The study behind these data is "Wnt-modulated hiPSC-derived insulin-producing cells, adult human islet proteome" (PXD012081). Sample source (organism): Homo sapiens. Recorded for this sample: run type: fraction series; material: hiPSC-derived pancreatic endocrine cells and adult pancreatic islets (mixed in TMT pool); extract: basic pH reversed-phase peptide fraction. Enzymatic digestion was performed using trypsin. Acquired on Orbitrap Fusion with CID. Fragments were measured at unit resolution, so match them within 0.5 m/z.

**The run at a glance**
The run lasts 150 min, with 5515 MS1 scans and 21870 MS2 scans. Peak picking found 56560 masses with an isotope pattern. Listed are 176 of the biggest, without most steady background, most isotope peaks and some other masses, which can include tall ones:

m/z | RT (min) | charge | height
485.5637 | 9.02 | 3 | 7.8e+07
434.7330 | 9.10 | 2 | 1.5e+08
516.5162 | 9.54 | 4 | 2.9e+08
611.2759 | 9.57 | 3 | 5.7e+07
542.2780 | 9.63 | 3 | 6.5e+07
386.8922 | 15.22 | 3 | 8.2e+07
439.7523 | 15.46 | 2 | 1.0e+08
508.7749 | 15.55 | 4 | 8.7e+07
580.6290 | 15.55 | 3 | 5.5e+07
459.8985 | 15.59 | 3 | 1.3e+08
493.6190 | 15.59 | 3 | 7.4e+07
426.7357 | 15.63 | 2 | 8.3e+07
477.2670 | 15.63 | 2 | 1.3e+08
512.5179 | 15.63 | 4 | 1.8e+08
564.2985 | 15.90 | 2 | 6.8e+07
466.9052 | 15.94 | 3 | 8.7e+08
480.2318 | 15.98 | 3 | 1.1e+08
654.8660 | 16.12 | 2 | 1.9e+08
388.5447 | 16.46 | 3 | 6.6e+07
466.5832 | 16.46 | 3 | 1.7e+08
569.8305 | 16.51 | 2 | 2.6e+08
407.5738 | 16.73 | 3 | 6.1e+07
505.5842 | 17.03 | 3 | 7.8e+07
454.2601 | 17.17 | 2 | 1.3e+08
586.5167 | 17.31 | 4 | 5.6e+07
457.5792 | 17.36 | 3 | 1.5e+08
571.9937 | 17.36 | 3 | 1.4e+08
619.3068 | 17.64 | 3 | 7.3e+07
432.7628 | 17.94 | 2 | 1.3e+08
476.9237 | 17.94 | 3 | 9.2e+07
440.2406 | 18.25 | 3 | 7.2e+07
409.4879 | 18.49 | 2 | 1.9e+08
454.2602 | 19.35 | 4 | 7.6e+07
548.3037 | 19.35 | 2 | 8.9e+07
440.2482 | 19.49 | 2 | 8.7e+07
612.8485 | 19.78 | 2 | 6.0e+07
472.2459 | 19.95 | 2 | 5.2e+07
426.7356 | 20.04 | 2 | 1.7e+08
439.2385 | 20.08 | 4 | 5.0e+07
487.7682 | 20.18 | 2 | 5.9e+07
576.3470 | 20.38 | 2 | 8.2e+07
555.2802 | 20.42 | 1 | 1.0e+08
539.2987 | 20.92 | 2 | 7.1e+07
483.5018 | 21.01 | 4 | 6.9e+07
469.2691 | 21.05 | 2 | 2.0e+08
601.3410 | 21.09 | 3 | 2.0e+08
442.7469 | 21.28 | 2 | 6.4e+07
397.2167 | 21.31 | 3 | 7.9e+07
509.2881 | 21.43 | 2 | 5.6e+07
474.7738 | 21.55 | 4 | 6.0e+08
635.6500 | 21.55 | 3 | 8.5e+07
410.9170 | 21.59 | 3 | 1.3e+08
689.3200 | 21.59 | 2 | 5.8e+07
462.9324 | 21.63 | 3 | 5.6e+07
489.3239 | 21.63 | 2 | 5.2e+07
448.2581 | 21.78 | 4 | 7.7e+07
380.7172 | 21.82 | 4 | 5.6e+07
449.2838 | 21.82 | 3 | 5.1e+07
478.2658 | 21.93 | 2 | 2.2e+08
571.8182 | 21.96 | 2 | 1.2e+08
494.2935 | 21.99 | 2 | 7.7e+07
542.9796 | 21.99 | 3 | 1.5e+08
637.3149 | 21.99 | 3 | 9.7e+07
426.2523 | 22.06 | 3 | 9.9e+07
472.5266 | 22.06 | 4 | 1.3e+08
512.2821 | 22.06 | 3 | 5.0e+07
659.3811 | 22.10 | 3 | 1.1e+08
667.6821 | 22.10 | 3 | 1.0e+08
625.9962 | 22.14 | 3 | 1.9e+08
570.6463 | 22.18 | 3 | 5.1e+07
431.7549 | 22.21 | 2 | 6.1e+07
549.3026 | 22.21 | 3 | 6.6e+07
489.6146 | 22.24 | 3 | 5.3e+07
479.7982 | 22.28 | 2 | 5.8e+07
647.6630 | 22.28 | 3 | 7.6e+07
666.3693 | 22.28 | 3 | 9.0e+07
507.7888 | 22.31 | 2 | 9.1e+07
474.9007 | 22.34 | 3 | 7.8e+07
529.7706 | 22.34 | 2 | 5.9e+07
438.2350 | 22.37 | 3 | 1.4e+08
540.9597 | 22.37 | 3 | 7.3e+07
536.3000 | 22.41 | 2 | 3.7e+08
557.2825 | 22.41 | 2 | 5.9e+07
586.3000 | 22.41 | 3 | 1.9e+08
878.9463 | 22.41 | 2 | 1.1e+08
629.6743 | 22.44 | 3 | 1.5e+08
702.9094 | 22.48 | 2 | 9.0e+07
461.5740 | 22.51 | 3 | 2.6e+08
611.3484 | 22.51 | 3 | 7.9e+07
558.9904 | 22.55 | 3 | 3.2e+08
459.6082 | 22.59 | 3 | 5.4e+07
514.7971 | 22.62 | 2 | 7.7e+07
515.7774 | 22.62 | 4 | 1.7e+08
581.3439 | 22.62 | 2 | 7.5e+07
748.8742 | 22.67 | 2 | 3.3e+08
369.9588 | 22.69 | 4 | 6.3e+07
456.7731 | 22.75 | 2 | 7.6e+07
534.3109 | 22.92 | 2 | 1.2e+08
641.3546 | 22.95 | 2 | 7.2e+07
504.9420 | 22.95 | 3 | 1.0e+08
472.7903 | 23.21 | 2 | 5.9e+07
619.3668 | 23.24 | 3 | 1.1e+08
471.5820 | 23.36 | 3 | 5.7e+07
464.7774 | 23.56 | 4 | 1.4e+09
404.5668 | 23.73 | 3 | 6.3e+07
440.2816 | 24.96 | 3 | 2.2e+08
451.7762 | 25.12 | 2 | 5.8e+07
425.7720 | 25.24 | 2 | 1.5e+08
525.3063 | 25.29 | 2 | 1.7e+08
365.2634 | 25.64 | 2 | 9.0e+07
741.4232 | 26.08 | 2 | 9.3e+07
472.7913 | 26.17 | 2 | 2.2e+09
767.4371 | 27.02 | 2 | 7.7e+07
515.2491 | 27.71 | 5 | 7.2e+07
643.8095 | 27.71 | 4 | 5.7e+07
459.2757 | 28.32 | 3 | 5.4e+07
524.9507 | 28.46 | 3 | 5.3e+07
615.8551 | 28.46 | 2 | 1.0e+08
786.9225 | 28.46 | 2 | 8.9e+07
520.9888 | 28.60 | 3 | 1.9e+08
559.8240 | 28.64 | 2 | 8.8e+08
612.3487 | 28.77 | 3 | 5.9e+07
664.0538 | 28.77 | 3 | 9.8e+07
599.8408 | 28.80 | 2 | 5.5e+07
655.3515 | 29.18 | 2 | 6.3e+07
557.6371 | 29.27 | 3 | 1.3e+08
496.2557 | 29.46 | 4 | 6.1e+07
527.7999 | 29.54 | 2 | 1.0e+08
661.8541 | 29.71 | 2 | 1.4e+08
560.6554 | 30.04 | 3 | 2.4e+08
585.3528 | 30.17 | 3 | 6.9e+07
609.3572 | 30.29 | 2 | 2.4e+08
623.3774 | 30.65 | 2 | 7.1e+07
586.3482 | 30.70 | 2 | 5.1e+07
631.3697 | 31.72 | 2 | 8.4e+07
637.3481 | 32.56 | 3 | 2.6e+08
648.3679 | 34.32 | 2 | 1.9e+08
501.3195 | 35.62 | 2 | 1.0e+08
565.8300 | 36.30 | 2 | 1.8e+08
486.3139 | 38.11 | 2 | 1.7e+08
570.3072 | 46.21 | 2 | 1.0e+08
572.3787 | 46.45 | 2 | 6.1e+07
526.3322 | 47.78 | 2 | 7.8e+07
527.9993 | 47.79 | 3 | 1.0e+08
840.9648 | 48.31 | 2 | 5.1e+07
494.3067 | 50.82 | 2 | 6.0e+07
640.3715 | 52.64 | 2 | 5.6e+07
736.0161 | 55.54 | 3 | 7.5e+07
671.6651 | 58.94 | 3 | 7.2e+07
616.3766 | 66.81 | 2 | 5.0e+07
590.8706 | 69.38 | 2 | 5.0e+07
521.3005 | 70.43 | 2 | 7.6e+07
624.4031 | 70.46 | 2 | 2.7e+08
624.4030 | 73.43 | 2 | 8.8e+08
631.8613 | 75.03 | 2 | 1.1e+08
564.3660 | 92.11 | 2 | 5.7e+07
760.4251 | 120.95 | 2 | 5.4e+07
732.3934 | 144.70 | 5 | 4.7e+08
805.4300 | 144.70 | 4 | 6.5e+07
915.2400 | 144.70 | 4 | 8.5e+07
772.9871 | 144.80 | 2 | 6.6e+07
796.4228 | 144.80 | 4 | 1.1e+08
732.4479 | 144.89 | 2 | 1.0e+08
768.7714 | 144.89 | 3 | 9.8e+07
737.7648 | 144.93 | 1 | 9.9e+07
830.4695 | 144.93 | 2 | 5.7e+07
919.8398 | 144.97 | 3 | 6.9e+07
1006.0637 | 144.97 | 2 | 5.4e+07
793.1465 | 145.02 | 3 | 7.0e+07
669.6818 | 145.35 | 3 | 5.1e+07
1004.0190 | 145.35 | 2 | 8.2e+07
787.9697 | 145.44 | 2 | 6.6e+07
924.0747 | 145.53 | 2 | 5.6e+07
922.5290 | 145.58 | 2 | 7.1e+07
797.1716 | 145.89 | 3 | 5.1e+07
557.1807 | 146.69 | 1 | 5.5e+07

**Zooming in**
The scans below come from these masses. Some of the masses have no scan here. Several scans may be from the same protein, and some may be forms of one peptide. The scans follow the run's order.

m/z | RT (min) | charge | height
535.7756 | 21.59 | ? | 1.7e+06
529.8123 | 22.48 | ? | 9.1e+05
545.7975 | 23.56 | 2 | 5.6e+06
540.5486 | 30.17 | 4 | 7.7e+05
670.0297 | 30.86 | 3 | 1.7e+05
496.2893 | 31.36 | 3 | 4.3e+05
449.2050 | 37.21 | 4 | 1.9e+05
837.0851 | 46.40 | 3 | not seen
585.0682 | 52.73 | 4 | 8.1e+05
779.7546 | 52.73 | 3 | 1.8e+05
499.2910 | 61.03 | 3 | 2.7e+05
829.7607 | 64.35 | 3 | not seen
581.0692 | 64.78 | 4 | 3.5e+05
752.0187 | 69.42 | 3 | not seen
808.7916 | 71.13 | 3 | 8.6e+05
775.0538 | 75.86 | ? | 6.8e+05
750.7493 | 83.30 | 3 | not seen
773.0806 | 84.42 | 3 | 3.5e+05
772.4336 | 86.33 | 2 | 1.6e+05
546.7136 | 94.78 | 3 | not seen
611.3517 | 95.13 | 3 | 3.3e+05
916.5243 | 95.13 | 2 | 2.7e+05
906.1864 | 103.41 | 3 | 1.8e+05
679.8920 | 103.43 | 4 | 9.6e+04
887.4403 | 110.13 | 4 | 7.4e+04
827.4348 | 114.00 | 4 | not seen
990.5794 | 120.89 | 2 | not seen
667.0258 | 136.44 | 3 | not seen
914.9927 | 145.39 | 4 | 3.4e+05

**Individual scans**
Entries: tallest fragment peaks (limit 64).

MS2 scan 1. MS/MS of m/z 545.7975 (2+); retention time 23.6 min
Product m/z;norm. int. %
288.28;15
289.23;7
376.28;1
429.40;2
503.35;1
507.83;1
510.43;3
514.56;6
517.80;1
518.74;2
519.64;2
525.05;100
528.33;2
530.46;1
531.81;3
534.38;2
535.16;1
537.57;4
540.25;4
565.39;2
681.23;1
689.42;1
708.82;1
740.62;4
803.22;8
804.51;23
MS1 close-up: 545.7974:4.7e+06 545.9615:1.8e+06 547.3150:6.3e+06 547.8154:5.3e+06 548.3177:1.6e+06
Best hit: [+229.1629]-C[+57.0215]VQDAIR
Probability: 45%
Runners-up: other (55%)
Protein: Dynein axonemal heavy chain 17 (DNAH17, Q9UFH2), if the peptide is right
Peaks accounted for: 288.28 -> y2+; 803.22 -> b5+

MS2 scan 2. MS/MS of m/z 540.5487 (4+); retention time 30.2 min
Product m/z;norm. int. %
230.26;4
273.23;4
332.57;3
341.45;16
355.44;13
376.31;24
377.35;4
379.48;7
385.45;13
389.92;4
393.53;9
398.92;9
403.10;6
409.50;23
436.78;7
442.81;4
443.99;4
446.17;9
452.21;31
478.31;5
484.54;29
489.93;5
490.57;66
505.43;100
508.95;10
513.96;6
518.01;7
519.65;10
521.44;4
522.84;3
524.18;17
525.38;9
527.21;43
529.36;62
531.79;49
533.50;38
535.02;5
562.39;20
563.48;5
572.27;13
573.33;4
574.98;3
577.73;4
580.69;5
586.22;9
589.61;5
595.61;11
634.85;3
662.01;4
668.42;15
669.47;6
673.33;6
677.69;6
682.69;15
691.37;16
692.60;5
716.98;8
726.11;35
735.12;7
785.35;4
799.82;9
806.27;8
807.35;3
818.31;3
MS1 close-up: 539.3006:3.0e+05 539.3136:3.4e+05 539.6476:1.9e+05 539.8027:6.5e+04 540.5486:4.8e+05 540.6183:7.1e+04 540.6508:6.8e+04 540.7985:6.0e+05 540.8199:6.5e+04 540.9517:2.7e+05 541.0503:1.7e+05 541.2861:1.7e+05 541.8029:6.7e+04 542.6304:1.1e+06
Best hit: [+229.1629]-VQDHSK[+229.1629]AEDEWK[+229.1629]
Probability: 98%
Protein: Nuclear mitotic apparatus protein 1 (NUMA1, Q14980)
Peaks accounted for: 376.31 -> y1+; 562.39 -> y2+; 691.37 -> y3+; 806.27 -> y4+; 682.69 -> y7++; 726.11 -> y8++; 572.27 -> b3+; 355.44 -> b4++; 398.92 -> b5++; 385.45 -> b6+++; 452.21 -> b8+++; 490.57 -> b9+++; 799.82 -> b10++; 533.50 -> b10+++; 595.61 -> b11+++; 668.42 -> b8-H2O++; 484.54 -> y8+++ or b9-H2O+++; 377.35 -> y1+ M+1; 563.48 -> y2+ M+1; 573.33 -> b3+ M+1; 807.35 -> y4+ M+1

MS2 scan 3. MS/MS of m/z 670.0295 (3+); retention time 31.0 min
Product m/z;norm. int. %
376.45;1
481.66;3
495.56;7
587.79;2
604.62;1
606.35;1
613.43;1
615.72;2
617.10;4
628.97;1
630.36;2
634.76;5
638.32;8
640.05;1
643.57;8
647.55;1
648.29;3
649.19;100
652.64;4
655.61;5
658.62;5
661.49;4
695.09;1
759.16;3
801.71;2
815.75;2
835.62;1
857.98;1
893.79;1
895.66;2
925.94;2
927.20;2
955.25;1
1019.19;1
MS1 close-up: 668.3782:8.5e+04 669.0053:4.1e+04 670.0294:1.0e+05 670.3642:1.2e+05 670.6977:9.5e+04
Best hit: [+229.1629]-K[+229.1629]LC[+57.0215]EPSGTGAGIM[+15.9949]GR
Probability: 90%
Protein: Centrosomal protein of 112 kDa (CEP112, Q8N8E3)
Peaks accounted for: 495.56 -> b4++; 759.16 -> b11++

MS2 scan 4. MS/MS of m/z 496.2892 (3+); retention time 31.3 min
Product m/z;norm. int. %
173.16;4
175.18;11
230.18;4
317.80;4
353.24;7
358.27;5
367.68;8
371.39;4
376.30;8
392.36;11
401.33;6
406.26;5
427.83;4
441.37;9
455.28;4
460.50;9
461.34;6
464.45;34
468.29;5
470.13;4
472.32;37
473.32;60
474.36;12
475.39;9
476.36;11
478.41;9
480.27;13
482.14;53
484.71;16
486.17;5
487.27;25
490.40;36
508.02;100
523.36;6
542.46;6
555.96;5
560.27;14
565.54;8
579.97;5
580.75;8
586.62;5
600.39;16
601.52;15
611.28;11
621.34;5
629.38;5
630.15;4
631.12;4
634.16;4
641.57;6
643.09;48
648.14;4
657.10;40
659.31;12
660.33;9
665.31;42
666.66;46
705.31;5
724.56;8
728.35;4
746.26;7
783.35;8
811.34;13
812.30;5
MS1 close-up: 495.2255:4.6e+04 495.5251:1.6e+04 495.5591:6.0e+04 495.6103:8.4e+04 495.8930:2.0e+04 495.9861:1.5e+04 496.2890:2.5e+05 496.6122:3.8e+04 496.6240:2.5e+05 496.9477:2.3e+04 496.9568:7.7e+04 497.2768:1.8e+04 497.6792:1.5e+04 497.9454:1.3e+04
Best hit: [+229.1629]-QDSVSLRPSIR
Probability: 99%
Protein: RNA polymerase II elongation factor ELL (ELL, P55199)
Peaks accounted for: 175.18 -> y1+; 472.32 -> y4+; 464.45 -> y8++; 508.02 -> y9++; 565.54 -> y10++; 473.32 -> b2+; 560.27 -> b3+; 659.31 -> b4+; 600.39 -> b9++; 657.10 -> b10++; 490.40 -> prec-H2O+++; 474.36 -> b2+ M+1

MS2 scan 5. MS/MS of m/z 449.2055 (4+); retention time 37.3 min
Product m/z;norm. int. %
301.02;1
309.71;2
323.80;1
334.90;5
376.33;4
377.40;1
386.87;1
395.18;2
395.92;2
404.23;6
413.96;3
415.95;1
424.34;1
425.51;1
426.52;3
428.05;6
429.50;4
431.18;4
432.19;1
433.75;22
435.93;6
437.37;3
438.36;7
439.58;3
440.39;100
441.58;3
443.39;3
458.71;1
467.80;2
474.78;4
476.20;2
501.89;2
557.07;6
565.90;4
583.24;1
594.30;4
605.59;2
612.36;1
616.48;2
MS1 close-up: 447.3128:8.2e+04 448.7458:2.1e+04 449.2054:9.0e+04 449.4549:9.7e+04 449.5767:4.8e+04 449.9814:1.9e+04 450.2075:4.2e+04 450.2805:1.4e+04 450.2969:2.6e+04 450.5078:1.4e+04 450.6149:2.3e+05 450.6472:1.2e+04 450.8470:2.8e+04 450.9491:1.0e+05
Best hit: no confident match

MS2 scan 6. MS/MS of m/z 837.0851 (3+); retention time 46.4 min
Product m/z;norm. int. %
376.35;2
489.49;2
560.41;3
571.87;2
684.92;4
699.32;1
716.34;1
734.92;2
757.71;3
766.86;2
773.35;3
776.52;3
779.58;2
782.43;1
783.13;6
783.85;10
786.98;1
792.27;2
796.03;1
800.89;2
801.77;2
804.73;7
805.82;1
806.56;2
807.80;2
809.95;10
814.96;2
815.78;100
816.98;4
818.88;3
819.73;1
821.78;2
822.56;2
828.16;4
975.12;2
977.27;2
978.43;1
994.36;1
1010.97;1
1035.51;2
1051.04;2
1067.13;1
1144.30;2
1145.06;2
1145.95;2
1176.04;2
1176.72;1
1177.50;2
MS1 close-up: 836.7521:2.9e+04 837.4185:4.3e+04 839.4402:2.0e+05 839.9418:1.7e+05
Best hit: [+229.1629]-DNTRPGANSPEM[+15.9949]W[+31.9898]SEAIK[+229.1629]
Probability: 35%
Runners-up: other (65%)
Protein: ATP-dependent RNA helicase DDX1 (DDX1, Q92499), if the peptide is right
Peaks accounted for: 376.35 -> y1+; 776.52 -> y5+

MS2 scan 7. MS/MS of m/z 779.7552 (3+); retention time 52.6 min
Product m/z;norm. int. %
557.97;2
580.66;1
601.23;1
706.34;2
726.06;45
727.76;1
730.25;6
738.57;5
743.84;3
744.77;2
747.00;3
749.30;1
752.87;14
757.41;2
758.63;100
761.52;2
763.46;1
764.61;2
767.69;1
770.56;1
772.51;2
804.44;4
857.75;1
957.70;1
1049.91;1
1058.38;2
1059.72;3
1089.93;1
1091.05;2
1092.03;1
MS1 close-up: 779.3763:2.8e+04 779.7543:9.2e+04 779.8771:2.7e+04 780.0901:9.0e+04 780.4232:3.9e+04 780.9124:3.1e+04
Best hit: [+229.1629]-ELEELRDK[+229.1629]NESLTM[+15.9949]R
Probability: 90%
Protein: Nuclear mitotic apparatus protein 1 (NUMA1, Q14980)
Peaks accounted for: 804.44 -> y11++; 730.25 -> b4+

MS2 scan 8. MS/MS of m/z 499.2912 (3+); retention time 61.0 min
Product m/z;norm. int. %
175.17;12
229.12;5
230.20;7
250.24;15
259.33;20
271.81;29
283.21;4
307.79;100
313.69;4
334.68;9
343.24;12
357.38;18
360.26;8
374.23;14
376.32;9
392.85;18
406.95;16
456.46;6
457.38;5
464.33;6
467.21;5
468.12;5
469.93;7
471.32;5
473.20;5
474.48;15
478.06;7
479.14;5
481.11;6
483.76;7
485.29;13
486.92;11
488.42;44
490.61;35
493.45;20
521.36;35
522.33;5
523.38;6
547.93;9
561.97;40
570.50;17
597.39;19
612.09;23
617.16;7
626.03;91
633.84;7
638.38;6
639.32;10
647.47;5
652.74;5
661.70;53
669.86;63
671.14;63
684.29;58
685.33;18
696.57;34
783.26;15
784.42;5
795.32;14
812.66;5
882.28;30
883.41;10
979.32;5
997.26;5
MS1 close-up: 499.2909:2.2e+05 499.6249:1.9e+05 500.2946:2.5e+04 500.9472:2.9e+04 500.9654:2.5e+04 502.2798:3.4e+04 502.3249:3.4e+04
Best hit: [+229.1629]-IRDVVYFQAR
Probability: 99%
Protein: Anaphase-promoting complex subunit 5 (ANAPC5, Q9UJX4)
Peaks accounted for: 175.17 -> y1+; 374.23 -> y3+; 521.36 -> y4+; 684.29 -> y5+; 783.26 -> y6+; 882.28 -> y7+; 997.26 -> y8+; 343.24 -> b1+; 250.24 -> b2++; 307.79 -> b3++; 357.38 -> b4++; 406.95 -> b5++; 488.42 -> b6++; 561.97 -> b7++; 626.03 -> b8++; 661.70 -> b9++; 229.12 -> y2-NH3+; 597.39 -> b3-NH3+; 471.32 -> a2+; 493.45 -> prec-H2O+++; 522.33 -> y4+ M+1; 685.33 -> y5+ M+1; 784.42 -> y6+ M+1; 883.41 -> y7+ M+1

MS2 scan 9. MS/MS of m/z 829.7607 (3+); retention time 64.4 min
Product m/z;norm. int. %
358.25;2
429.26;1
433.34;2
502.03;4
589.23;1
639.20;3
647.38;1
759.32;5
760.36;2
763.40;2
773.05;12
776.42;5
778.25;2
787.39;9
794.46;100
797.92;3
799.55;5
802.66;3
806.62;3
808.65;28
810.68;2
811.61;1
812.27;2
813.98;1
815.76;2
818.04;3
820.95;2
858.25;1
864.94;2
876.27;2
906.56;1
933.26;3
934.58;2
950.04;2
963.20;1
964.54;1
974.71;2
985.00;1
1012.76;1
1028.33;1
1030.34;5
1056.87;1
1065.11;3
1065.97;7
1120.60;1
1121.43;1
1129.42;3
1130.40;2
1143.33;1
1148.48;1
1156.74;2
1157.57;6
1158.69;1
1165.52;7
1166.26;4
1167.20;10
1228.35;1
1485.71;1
Best hit: [+229.1629]-QAC[+57.0215]SSLGPVLNESRPVVC[+57.0215]ER
Probability: 90%
Protein: E3 ubiquitin-protein ligase SH3RF1 (SH3RF1, Q7Z6J0)
Peaks accounted for: 759.32 -> y6+; 806.62 -> y14++; 950.04 -> y17++; 763.40 -> b5+; 876.27 -> b6+; 933.26 -> b7+; 1030.34 -> b8+; 1129.42 -> b9+; 787.39 -> b13++; 760.36 -> y6+ M+1; 1130.40 -> b9+ M+1

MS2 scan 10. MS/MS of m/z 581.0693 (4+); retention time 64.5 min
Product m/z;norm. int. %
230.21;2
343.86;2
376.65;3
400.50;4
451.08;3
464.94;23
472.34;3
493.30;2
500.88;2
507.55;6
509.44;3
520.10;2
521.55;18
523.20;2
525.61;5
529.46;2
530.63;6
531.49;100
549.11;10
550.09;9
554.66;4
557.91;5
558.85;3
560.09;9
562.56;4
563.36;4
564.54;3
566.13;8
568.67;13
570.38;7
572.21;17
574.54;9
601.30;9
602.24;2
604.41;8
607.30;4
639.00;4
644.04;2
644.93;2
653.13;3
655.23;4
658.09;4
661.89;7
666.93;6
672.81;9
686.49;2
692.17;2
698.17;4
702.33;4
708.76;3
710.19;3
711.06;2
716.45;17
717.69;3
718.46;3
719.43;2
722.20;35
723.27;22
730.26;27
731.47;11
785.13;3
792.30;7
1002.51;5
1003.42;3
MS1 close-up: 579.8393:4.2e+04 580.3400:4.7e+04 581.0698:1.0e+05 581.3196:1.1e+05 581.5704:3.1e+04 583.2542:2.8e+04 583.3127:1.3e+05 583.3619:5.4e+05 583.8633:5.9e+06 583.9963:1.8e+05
Best hit: [+229.1629]-ELEELRDK[+229.1629]NESLTMR
Probability: 99%
Protein: Nuclear mitotic apparatus protein 1 (NUMA1, Q14980)
Peaks accounted for: 607.30 -> y5+; 604.41 -> y8++; 661.89 -> y9++; 531.49 -> y11+++; 574.54 -> y12+++; 472.34 -> b2+; 601.30 -> b3+; 730.26 -> b4+; 557.91 -> b7++; 672.81 -> b13+++; 716.45 -> b14+++; 602.24 -> b3+ M+1

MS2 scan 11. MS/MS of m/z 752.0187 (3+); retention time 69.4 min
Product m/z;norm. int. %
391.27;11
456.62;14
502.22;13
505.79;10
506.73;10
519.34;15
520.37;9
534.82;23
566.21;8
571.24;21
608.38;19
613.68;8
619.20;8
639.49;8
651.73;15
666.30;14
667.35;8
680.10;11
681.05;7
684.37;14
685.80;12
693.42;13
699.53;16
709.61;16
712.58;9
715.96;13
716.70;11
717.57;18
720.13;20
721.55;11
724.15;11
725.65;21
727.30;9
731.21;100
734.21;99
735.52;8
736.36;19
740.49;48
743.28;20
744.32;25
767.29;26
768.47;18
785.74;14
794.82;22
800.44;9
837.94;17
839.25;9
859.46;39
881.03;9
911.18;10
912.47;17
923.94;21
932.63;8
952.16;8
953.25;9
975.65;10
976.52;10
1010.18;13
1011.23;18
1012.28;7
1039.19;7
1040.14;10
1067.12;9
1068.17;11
Best hit: [+229.1629]-M[+15.9949]AGN[+0.9840]EYVGFSNATFQSER
Probability: 70%
Runners-up: other (30%)
Protein: Glutaminase kidney isoform, mitochondrial (GLS, O94925), if the peptide is right
Peaks accounted for: 391.27 -> y3+; 519.34 -> y4+; 666.30 -> y5+; 767.29 -> y6+; 952.16 -> y8+; 1039.19 -> y9+; 912.47 -> b6+; 608.38 -> b9++; 651.73 -> b10++; 794.82 -> b13++; 932.63 -> b15++; 731.21 -> b5-H2O+; 735.52 -> b12-H2O++; 859.46 -> b14-H2O++; 744.32 -> b12++ or y13-H2O++; 667.35 -> y5+ M+1

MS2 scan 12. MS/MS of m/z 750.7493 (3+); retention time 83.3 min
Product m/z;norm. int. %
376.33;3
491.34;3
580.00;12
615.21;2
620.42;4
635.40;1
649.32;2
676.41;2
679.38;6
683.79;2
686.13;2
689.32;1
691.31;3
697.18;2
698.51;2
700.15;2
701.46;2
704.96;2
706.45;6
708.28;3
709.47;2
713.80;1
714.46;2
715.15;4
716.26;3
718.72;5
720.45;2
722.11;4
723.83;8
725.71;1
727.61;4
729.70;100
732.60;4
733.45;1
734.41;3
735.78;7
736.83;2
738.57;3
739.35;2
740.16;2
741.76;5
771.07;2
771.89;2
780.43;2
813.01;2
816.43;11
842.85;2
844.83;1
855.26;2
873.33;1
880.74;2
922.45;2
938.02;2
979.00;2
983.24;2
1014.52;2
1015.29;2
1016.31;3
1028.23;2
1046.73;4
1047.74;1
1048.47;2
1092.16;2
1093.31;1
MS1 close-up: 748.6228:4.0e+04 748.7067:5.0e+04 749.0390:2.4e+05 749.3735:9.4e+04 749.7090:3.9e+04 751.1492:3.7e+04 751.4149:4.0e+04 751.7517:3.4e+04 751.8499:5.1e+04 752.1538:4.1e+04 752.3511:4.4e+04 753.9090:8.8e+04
Best hit: [+229.1629]-LLTEK[+229.1629]DAQIAM[+15.9949]MQQR
Probability: 60%
Runners-up: [+229.1629]-LLTEK[+229.1629]DAQIAMM[+15.9949]QQR (25%)
Protein: Nuclear mitotic apparatus protein 1 (NUMA1, Q14980)
Peaks accounted for under the best match: 780.43 -> y6+; 580.00 -> b6++; 679.38 -> b8++; 691.31 -> y5-H2O+

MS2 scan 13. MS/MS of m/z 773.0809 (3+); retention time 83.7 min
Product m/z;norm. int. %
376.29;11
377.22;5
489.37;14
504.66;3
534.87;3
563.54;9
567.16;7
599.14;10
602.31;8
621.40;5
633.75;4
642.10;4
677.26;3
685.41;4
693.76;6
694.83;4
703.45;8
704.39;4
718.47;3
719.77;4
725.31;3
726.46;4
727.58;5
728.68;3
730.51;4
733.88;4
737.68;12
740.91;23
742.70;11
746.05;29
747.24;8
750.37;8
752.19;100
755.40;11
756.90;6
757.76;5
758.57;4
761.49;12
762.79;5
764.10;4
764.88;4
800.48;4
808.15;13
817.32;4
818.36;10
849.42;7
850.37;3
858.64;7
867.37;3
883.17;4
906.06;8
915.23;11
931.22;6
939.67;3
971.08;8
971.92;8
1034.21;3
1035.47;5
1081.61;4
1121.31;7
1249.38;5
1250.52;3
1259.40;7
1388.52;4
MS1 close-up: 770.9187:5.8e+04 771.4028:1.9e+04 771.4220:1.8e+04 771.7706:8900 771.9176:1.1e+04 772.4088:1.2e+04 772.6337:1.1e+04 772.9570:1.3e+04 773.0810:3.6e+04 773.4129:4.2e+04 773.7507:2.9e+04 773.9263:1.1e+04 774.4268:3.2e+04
Best hit: [+229.1629]-M[+15.9949]PFPVNHGASSEDTLLK[+229.1629]
Probability: 99%
Protein: Ubiquitin carboxyl-terminal hydrolase isozyme L1 (UCHL1, P09936)
Peaks accounted for: 376.29 -> y1+; 489.37 -> y2+; 602.31 -> y3+; 703.45 -> y4+; 818.36 -> y5+; 693.76 -> y11++; 971.08 -> y16++; 621.40 -> b3+; 718.47 -> b4+; 817.32 -> b5+; 563.54 -> b8++; 599.14 -> b9++; 750.37 -> b12++; 808.15 -> b13++; 915.23 -> b15++; 971.92 -> b16++; 704.39 -> y4+ M+1

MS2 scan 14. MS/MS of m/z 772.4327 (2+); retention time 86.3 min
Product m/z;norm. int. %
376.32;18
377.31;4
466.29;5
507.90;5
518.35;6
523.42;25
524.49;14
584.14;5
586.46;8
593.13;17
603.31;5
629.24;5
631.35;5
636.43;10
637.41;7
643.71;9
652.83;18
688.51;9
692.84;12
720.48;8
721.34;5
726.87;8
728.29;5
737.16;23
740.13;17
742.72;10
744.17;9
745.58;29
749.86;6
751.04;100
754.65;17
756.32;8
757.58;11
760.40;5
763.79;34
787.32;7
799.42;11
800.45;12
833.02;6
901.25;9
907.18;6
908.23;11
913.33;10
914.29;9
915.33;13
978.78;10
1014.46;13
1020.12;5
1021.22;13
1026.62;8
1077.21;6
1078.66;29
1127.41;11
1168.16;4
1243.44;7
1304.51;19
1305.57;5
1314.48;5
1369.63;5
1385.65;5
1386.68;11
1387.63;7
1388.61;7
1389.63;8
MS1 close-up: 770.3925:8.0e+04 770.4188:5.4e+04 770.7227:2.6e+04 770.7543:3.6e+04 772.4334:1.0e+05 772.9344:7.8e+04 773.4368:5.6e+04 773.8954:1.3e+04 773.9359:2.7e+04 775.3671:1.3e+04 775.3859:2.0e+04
Best hit: [+229.1629]-AGC[+57.0215]LGVNLIGANR
Probability: 99%
Protein: Helicase ARIP4 (RAD54L2, Q9Y4B4)
Peaks accounted for: 913.33 -> y9+; 1026.62 -> y10+; 1243.44 -> y12+; 518.35 -> b3+; 631.35 -> b4+; 787.32 -> b6+; 901.25 -> b7+; 1014.46 -> b8+; 1127.41 -> b9+; 1369.63 -> b12+; 603.31 -> a4+; 763.79 -> prec-H2O++

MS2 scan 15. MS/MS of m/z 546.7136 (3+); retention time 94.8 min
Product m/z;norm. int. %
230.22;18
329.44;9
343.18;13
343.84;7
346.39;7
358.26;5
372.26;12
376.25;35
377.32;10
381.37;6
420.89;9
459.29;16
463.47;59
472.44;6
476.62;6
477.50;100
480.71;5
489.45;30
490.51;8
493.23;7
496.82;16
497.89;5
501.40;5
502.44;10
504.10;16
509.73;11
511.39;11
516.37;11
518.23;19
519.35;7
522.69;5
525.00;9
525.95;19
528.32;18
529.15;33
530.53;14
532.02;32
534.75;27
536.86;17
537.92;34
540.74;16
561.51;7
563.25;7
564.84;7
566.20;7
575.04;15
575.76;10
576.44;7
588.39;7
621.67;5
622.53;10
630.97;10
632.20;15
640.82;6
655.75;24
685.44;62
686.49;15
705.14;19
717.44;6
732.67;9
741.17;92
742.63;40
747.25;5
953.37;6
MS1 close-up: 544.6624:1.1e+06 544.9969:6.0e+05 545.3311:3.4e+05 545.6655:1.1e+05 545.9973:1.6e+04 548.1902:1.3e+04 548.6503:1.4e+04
Best hit: [+229.1629]-VK[+229.1629]GPLPVLK[+229.1629]
Probability: 99%
Protein: AP-5 complex subunit beta-1 (AP5B1, Q2VPB7)
Peaks accounted for: 376.25 -> y1+; 489.45 -> y2+; 588.39 -> y3+; 685.44 -> y4+; 343.18 -> y4++; 655.75 -> y8++; 372.26 -> b3++; 420.89 -> b4++; 477.50 -> b5++; 525.95 -> b6++; 575.76 -> b7++; 632.20 -> b8++; 358.26 -> y1-H2O+; 540.74 -> prec-H2O+++; 377.32 -> y1+ M+1; 490.51 -> y2+ M+1

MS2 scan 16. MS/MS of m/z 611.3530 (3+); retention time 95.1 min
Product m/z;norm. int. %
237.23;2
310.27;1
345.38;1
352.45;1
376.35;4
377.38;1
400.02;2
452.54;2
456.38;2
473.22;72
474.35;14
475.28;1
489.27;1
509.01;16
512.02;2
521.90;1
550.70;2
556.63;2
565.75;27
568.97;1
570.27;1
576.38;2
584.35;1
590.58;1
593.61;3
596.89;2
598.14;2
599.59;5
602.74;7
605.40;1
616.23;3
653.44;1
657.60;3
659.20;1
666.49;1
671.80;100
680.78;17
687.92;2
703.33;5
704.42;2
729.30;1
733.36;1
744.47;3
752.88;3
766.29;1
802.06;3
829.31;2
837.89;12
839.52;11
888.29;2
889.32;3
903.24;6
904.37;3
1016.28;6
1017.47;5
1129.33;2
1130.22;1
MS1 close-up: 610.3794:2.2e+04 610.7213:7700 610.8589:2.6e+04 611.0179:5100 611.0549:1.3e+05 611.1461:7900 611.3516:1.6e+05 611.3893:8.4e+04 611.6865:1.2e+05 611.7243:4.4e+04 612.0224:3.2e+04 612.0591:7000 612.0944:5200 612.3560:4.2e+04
Best hit: [+229.1629]-LQTSDELLTEPK[+229.1629]
Probability: 99%
Protein: RAD50-interacting protein 1 (RINT1, Q6NUQ1)
Peaks accounted for: 376.35 -> y1+; 473.22 -> y2+; 703.33 -> y4+; 903.24 -> b6+; 1016.28 -> b7+; 509.01 -> b7++; 565.75 -> b8++; 680.78 -> b10++; 671.80 -> b10-H2O++; 377.38 -> y1+ M+1; 474.35 -> y2+ M+1; 704.42 -> y4+ M+1; 904.37 -> b6+ M+1; 1017.47 -> b7+ M+1

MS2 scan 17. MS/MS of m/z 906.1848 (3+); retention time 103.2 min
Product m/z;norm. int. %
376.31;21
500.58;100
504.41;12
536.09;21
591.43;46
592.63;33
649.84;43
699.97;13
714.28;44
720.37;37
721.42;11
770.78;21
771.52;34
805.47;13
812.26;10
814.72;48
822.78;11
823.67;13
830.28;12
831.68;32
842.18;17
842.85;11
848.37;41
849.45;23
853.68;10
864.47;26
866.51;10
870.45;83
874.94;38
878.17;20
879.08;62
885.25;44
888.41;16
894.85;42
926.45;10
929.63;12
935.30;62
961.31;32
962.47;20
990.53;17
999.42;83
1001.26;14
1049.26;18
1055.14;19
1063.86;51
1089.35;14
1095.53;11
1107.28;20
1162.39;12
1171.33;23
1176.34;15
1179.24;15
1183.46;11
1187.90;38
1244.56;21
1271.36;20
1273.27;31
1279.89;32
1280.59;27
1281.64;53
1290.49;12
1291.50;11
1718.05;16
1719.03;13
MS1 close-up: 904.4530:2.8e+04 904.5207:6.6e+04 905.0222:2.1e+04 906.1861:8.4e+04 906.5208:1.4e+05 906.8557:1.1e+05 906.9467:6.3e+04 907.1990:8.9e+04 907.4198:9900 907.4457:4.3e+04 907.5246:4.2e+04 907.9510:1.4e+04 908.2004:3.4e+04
Best hit: [+229.1629]-IAIK[+229.1629]DALNENSQLQESQK[+229.1629]
Probability: 99%
Protein: Melanoma inhibitory activity protein 2 (MIA2, Q96PC5)
Peaks accounted for: 376.31 -> y1+; 504.41 -> y2+; 591.43 -> y3+; 720.37 -> y4+; 848.37 -> y5+; 961.31 -> y6+; 1089.35 -> y7+; 1176.34 -> y8+; 1290.49 -> y9+; 823.67 -> y12++; 1718.05 -> y13+; 1095.53 -> y15++; 1187.90 -> y17++; 500.58 -> b5++; 536.09 -> b6++; 649.84 -> b8++; 714.28 -> b9++; 770.78 -> b10++; 814.72 -> b11++; 935.30 -> b13++; 1063.86 -> b15++; 1107.28 -> b16++; 1171.33 -> b17++; 830.28 -> y5-H2O+; 866.51 -> b4-H2O+; 805.47 -> b11-H2O++; 926.45 -> b13-NH3++ or b13-H2O++; 990.53 -> b14-NH3++ or b14-H2O++; 999.42 -> b14++ or b5+; 721.42 -> y4+ M+1; 849.45 -> y5+ M+1; 962.47 -> y6+ M+1; 1291.50 -> y9+ M+1; 1719.03 -> y13+ M+1

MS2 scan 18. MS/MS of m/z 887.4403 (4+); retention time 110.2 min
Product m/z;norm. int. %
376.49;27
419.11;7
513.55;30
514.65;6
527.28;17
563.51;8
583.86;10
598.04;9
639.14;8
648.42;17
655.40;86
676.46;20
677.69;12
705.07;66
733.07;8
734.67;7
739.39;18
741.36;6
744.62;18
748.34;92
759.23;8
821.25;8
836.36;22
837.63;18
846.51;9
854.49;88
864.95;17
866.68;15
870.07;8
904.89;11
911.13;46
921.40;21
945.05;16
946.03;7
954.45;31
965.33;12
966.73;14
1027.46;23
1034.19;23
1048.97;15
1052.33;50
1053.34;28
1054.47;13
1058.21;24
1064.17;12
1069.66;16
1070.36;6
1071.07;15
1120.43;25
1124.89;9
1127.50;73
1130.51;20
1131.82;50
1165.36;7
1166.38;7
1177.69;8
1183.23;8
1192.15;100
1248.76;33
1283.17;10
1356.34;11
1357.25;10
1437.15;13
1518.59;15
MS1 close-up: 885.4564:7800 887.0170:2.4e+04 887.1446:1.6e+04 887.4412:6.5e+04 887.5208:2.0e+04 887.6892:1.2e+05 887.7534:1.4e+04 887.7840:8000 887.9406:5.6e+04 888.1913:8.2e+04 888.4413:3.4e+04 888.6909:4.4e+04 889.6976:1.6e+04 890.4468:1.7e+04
Best hit: [+229.1629]-YGISGEK[+229.1629]DVSPDLSC[+57.0215]ADEISEC[+57.0215]YHK[+229.1629]
Probability: 99%
Protein: Chloride channel CLIC-like protein 1 (CLCC1, Q96S66)
Peaks accounted for: 376.49 -> y1+; 513.55 -> y2+; 676.46 -> y3+; 965.33 -> y5+; 1165.36 -> y7+; 821.25 -> y11++; 921.40 -> y13++; 1070.36 -> y16++; 1120.43 -> y17++; 1177.69 -> y18++; 966.73 -> y21+++; 563.51 -> b3+; 748.34 -> b10++; 954.45 -> b14++; 1034.19 -> b15++; 1069.66 -> b16++; 1127.50 -> b17++; 1058.21 -> b24+++; 945.05 -> b14-H2O++; 836.36 -> y4+ or b6+; 1027.46 -> y15++ or y23-H2O+++; 1052.33 -> y6+ or y24+++; 1356.34 -> y19++ or b21++; 514.65 -> y2+ M+1; 1166.38 -> y7+ M+1

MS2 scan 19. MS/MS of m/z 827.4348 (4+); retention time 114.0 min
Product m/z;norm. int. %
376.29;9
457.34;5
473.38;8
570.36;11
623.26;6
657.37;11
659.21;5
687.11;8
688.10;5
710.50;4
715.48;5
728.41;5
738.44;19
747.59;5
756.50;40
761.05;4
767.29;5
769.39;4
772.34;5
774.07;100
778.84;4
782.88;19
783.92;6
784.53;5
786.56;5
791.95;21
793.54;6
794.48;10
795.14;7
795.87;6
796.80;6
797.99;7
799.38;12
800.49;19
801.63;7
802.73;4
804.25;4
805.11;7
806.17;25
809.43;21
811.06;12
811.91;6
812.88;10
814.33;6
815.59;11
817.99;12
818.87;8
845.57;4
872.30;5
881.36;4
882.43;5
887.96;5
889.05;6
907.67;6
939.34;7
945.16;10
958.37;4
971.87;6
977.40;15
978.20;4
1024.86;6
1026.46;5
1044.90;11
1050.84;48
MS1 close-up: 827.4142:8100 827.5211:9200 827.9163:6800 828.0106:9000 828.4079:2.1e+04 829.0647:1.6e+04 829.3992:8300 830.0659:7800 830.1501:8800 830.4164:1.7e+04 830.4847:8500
Best hit: no confident match

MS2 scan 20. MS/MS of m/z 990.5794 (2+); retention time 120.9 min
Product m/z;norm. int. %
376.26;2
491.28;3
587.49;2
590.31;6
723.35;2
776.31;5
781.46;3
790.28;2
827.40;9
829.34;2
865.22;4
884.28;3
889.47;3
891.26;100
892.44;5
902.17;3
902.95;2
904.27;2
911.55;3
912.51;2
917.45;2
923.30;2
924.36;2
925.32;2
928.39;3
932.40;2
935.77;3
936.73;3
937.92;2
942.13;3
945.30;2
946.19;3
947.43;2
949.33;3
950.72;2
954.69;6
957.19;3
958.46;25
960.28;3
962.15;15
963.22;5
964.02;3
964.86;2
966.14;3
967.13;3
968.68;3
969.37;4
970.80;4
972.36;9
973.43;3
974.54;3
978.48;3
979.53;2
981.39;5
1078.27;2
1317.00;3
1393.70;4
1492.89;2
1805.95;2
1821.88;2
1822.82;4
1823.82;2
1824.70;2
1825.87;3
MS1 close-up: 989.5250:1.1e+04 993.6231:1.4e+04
Best hit: [+229.1629]-K[+229.1629]SVEVNFTESLLR
Probability: 90%
Protein: Programmed cell death protein 10 (PDCD10, Q9BUL8)
Peaks accounted for: 865.22 -> y7+; 1078.27 -> y9+; 1393.70 -> y12+; 1805.95 -> b12+; 962.15 -> y8-NH3+; 884.28 -> b4-H2O+; 981.39 -> prec-H2O++; 963.22 -> y8-NH3+ M+1

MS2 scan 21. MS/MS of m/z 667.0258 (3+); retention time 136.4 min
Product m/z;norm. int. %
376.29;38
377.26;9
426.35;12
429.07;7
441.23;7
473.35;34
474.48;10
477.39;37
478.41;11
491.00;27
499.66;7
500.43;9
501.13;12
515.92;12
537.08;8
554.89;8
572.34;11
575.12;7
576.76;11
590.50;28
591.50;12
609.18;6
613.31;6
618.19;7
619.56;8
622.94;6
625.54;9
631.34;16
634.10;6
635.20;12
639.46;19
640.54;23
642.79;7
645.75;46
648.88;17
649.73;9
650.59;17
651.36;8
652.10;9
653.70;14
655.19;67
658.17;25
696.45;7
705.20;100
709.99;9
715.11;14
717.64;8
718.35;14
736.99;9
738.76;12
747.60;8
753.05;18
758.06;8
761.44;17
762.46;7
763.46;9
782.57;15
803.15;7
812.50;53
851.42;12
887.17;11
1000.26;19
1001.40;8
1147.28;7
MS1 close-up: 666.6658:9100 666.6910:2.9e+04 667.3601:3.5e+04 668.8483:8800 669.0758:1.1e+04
Best hit: [+229.1629]-SPNTEEIFNM[+15.9949]LTK[+229.1629] selected as M+1
Probability: 99%
Protein: Transcription elongation factor SPT6 (SUPT6H, Q7KZ85)
Peaks accounted for: 376.29 -> y1+; 477.39 -> y2+; 590.50 -> y3+; 851.42 -> y5+; 426.35 -> y5++; 501.13 -> b7++; 631.34 -> b9++; 705.20 -> b10++; 761.44 -> b11++; 572.34 -> y3-H2O+; 803.15 -> b12-H2O++; 377.26 -> y1+ M+1; 478.41 -> y2+ M+1; 591.50 -> y3+ M+1

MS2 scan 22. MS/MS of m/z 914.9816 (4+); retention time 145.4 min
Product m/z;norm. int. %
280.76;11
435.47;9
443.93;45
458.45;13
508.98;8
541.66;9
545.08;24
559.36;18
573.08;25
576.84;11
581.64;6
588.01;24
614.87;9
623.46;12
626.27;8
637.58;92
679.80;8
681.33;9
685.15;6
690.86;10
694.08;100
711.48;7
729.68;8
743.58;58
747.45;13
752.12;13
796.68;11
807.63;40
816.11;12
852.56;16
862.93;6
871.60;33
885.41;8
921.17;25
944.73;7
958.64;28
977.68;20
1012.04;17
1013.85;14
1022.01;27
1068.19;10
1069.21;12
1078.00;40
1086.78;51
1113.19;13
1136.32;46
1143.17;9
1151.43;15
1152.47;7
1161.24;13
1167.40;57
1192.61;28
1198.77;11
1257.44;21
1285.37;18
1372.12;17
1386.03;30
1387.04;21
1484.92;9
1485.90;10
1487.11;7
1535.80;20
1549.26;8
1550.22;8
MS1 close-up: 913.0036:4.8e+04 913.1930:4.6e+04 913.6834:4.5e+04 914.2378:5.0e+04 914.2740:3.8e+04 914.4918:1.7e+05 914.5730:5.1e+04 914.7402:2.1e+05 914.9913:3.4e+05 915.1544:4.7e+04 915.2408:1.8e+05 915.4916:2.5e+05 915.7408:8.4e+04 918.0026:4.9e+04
Best hit: [+229.1629]-K[+229.1629]P[+15.9949]SETQELVQQVLSLATQDSDNPDLRDR
Probability: 70%
Runners-up: other (30%)
Protein: AP-2 complex subunit beta (AP2B1, P63010), if the peptide is right
Peaks accounted for: 559.36 -> y4+; 885.41 -> y7+; 1192.61 -> y21++; 1535.80 -> y27++; 1078.00 -> b15++; 1069.21 -> b15-H2O++; 1022.01 -> y18++ or b14++

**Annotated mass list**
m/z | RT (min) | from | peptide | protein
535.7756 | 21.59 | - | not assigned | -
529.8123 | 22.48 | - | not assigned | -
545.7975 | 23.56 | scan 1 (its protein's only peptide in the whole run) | [+229.1629]-C[+57.0215]VQDAIR (only a guess) | DNAH17, if the peptide is right (rests on one peptide)
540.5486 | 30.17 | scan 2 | [+229.1629]-VQDHSK[+229.1629]AEDEWK[+229.1629] | NUMA1
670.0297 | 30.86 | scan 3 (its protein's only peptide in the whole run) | [+229.1629]-K[+229.1629]LC[+57.0215]EPSGTGAGIM[+15.9949]GR | CEP112 (rests on one peptide)
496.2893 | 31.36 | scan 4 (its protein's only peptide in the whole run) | [+229.1629]-QDSVSLRPSIR | ELL (rests on one peptide)
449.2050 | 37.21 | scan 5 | not assigned | -
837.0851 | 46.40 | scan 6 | [+229.1629]-DNTRPGANSPEM[+15.9949]W[+31.9898]SEAIK[+229.1629] (only a guess) | DDX1, if the peptide is right
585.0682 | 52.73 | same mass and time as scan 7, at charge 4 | [+229.1629]-ELEELRDK[+229.1629]NESLTM[+15.9949]R | NUMA1
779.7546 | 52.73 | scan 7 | [+229.1629]-ELEELRDK[+229.1629]NESLTM[+15.9949]R | NUMA1
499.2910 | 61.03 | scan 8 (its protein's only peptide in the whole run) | [+229.1629]-IRDVVYFQAR | ANAPC5 (rests on one peptide)
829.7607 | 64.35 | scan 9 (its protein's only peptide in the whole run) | [+229.1629]-QAC[+57.0215]SSLGPVLNESRPVVC[+57.0215]ER | SH3RF1 (rests on one peptide)
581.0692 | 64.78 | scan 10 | [+229.1629]-ELEELRDK[+229.1629]NESLTMR | NUMA1
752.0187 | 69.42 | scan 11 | [+229.1629]-M[+15.9949]AGN[+0.9840]EYVGFSNATFQSER (uncertain) | GLS, if the peptide is right
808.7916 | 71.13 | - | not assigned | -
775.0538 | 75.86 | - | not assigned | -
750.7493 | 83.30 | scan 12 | [+229.1629]-LLTEK[+229.1629]DAQIAM[+15.9949]MQQR (site uncertain) | NUMA1
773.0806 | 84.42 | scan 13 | [+229.1629]-M[+15.9949]PFPVNHGASSEDTLLK[+229.1629] | UCHL1
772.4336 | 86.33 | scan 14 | [+229.1629]-AGC[+57.0215]LGVNLIGANR | RAD54L2
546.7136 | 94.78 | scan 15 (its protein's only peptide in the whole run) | [+229.1629]-VK[+229.1629]GPLPVLK[+229.1629] | AP5B1 (rests on one peptide)
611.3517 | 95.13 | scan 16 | [+229.1629]-LQTSDELLTEPK[+229.1629] | RINT1
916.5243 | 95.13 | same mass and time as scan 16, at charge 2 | [+229.1629]-LQTSDELLTEPK[+229.1629] | RINT1
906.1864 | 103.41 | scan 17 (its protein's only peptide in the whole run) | [+229.1629]-IAIK[+229.1629]DALNENSQLQESQK[+229.1629] | MIA2 (rests on one peptide)
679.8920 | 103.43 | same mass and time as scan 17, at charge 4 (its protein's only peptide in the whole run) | [+229.1629]-IAIK[+229.1629]DALNENSQLQESQK[+229.1629] | MIA2 (rests on one peptide)
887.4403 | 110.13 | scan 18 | [+229.1629]-YGISGEK[+229.1629]DVSPDLSC[+57.0215]ADEISEC[+57.0215]YHK[+229.1629] | CLCC1
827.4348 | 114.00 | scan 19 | not assigned | -
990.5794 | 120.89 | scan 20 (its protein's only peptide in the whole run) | [+229.1629]-K[+229.1629]SVEVNFTESLLR | PDCD10 (rests on one peptide)
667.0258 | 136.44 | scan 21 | [+229.1629]-SPNTEEIFNM[+15.9949]LTK[+229.1629] selected as M+1 | SUPT6H
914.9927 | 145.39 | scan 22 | [+229.1629]-K[+229.1629]P[+15.9949]SETQELVQQVLSLATQDSDNPDLRDR (uncertain) | AP2B1, if the peptide is right

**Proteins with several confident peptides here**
- Scans 2, 7, 10 and 12: 3 peptides of Nuclear mitotic apparatus protein 1 (NUMA1, Q14980). These scans cover residues 243-257, 277-291 and 1199-1210 of its 2115 residues.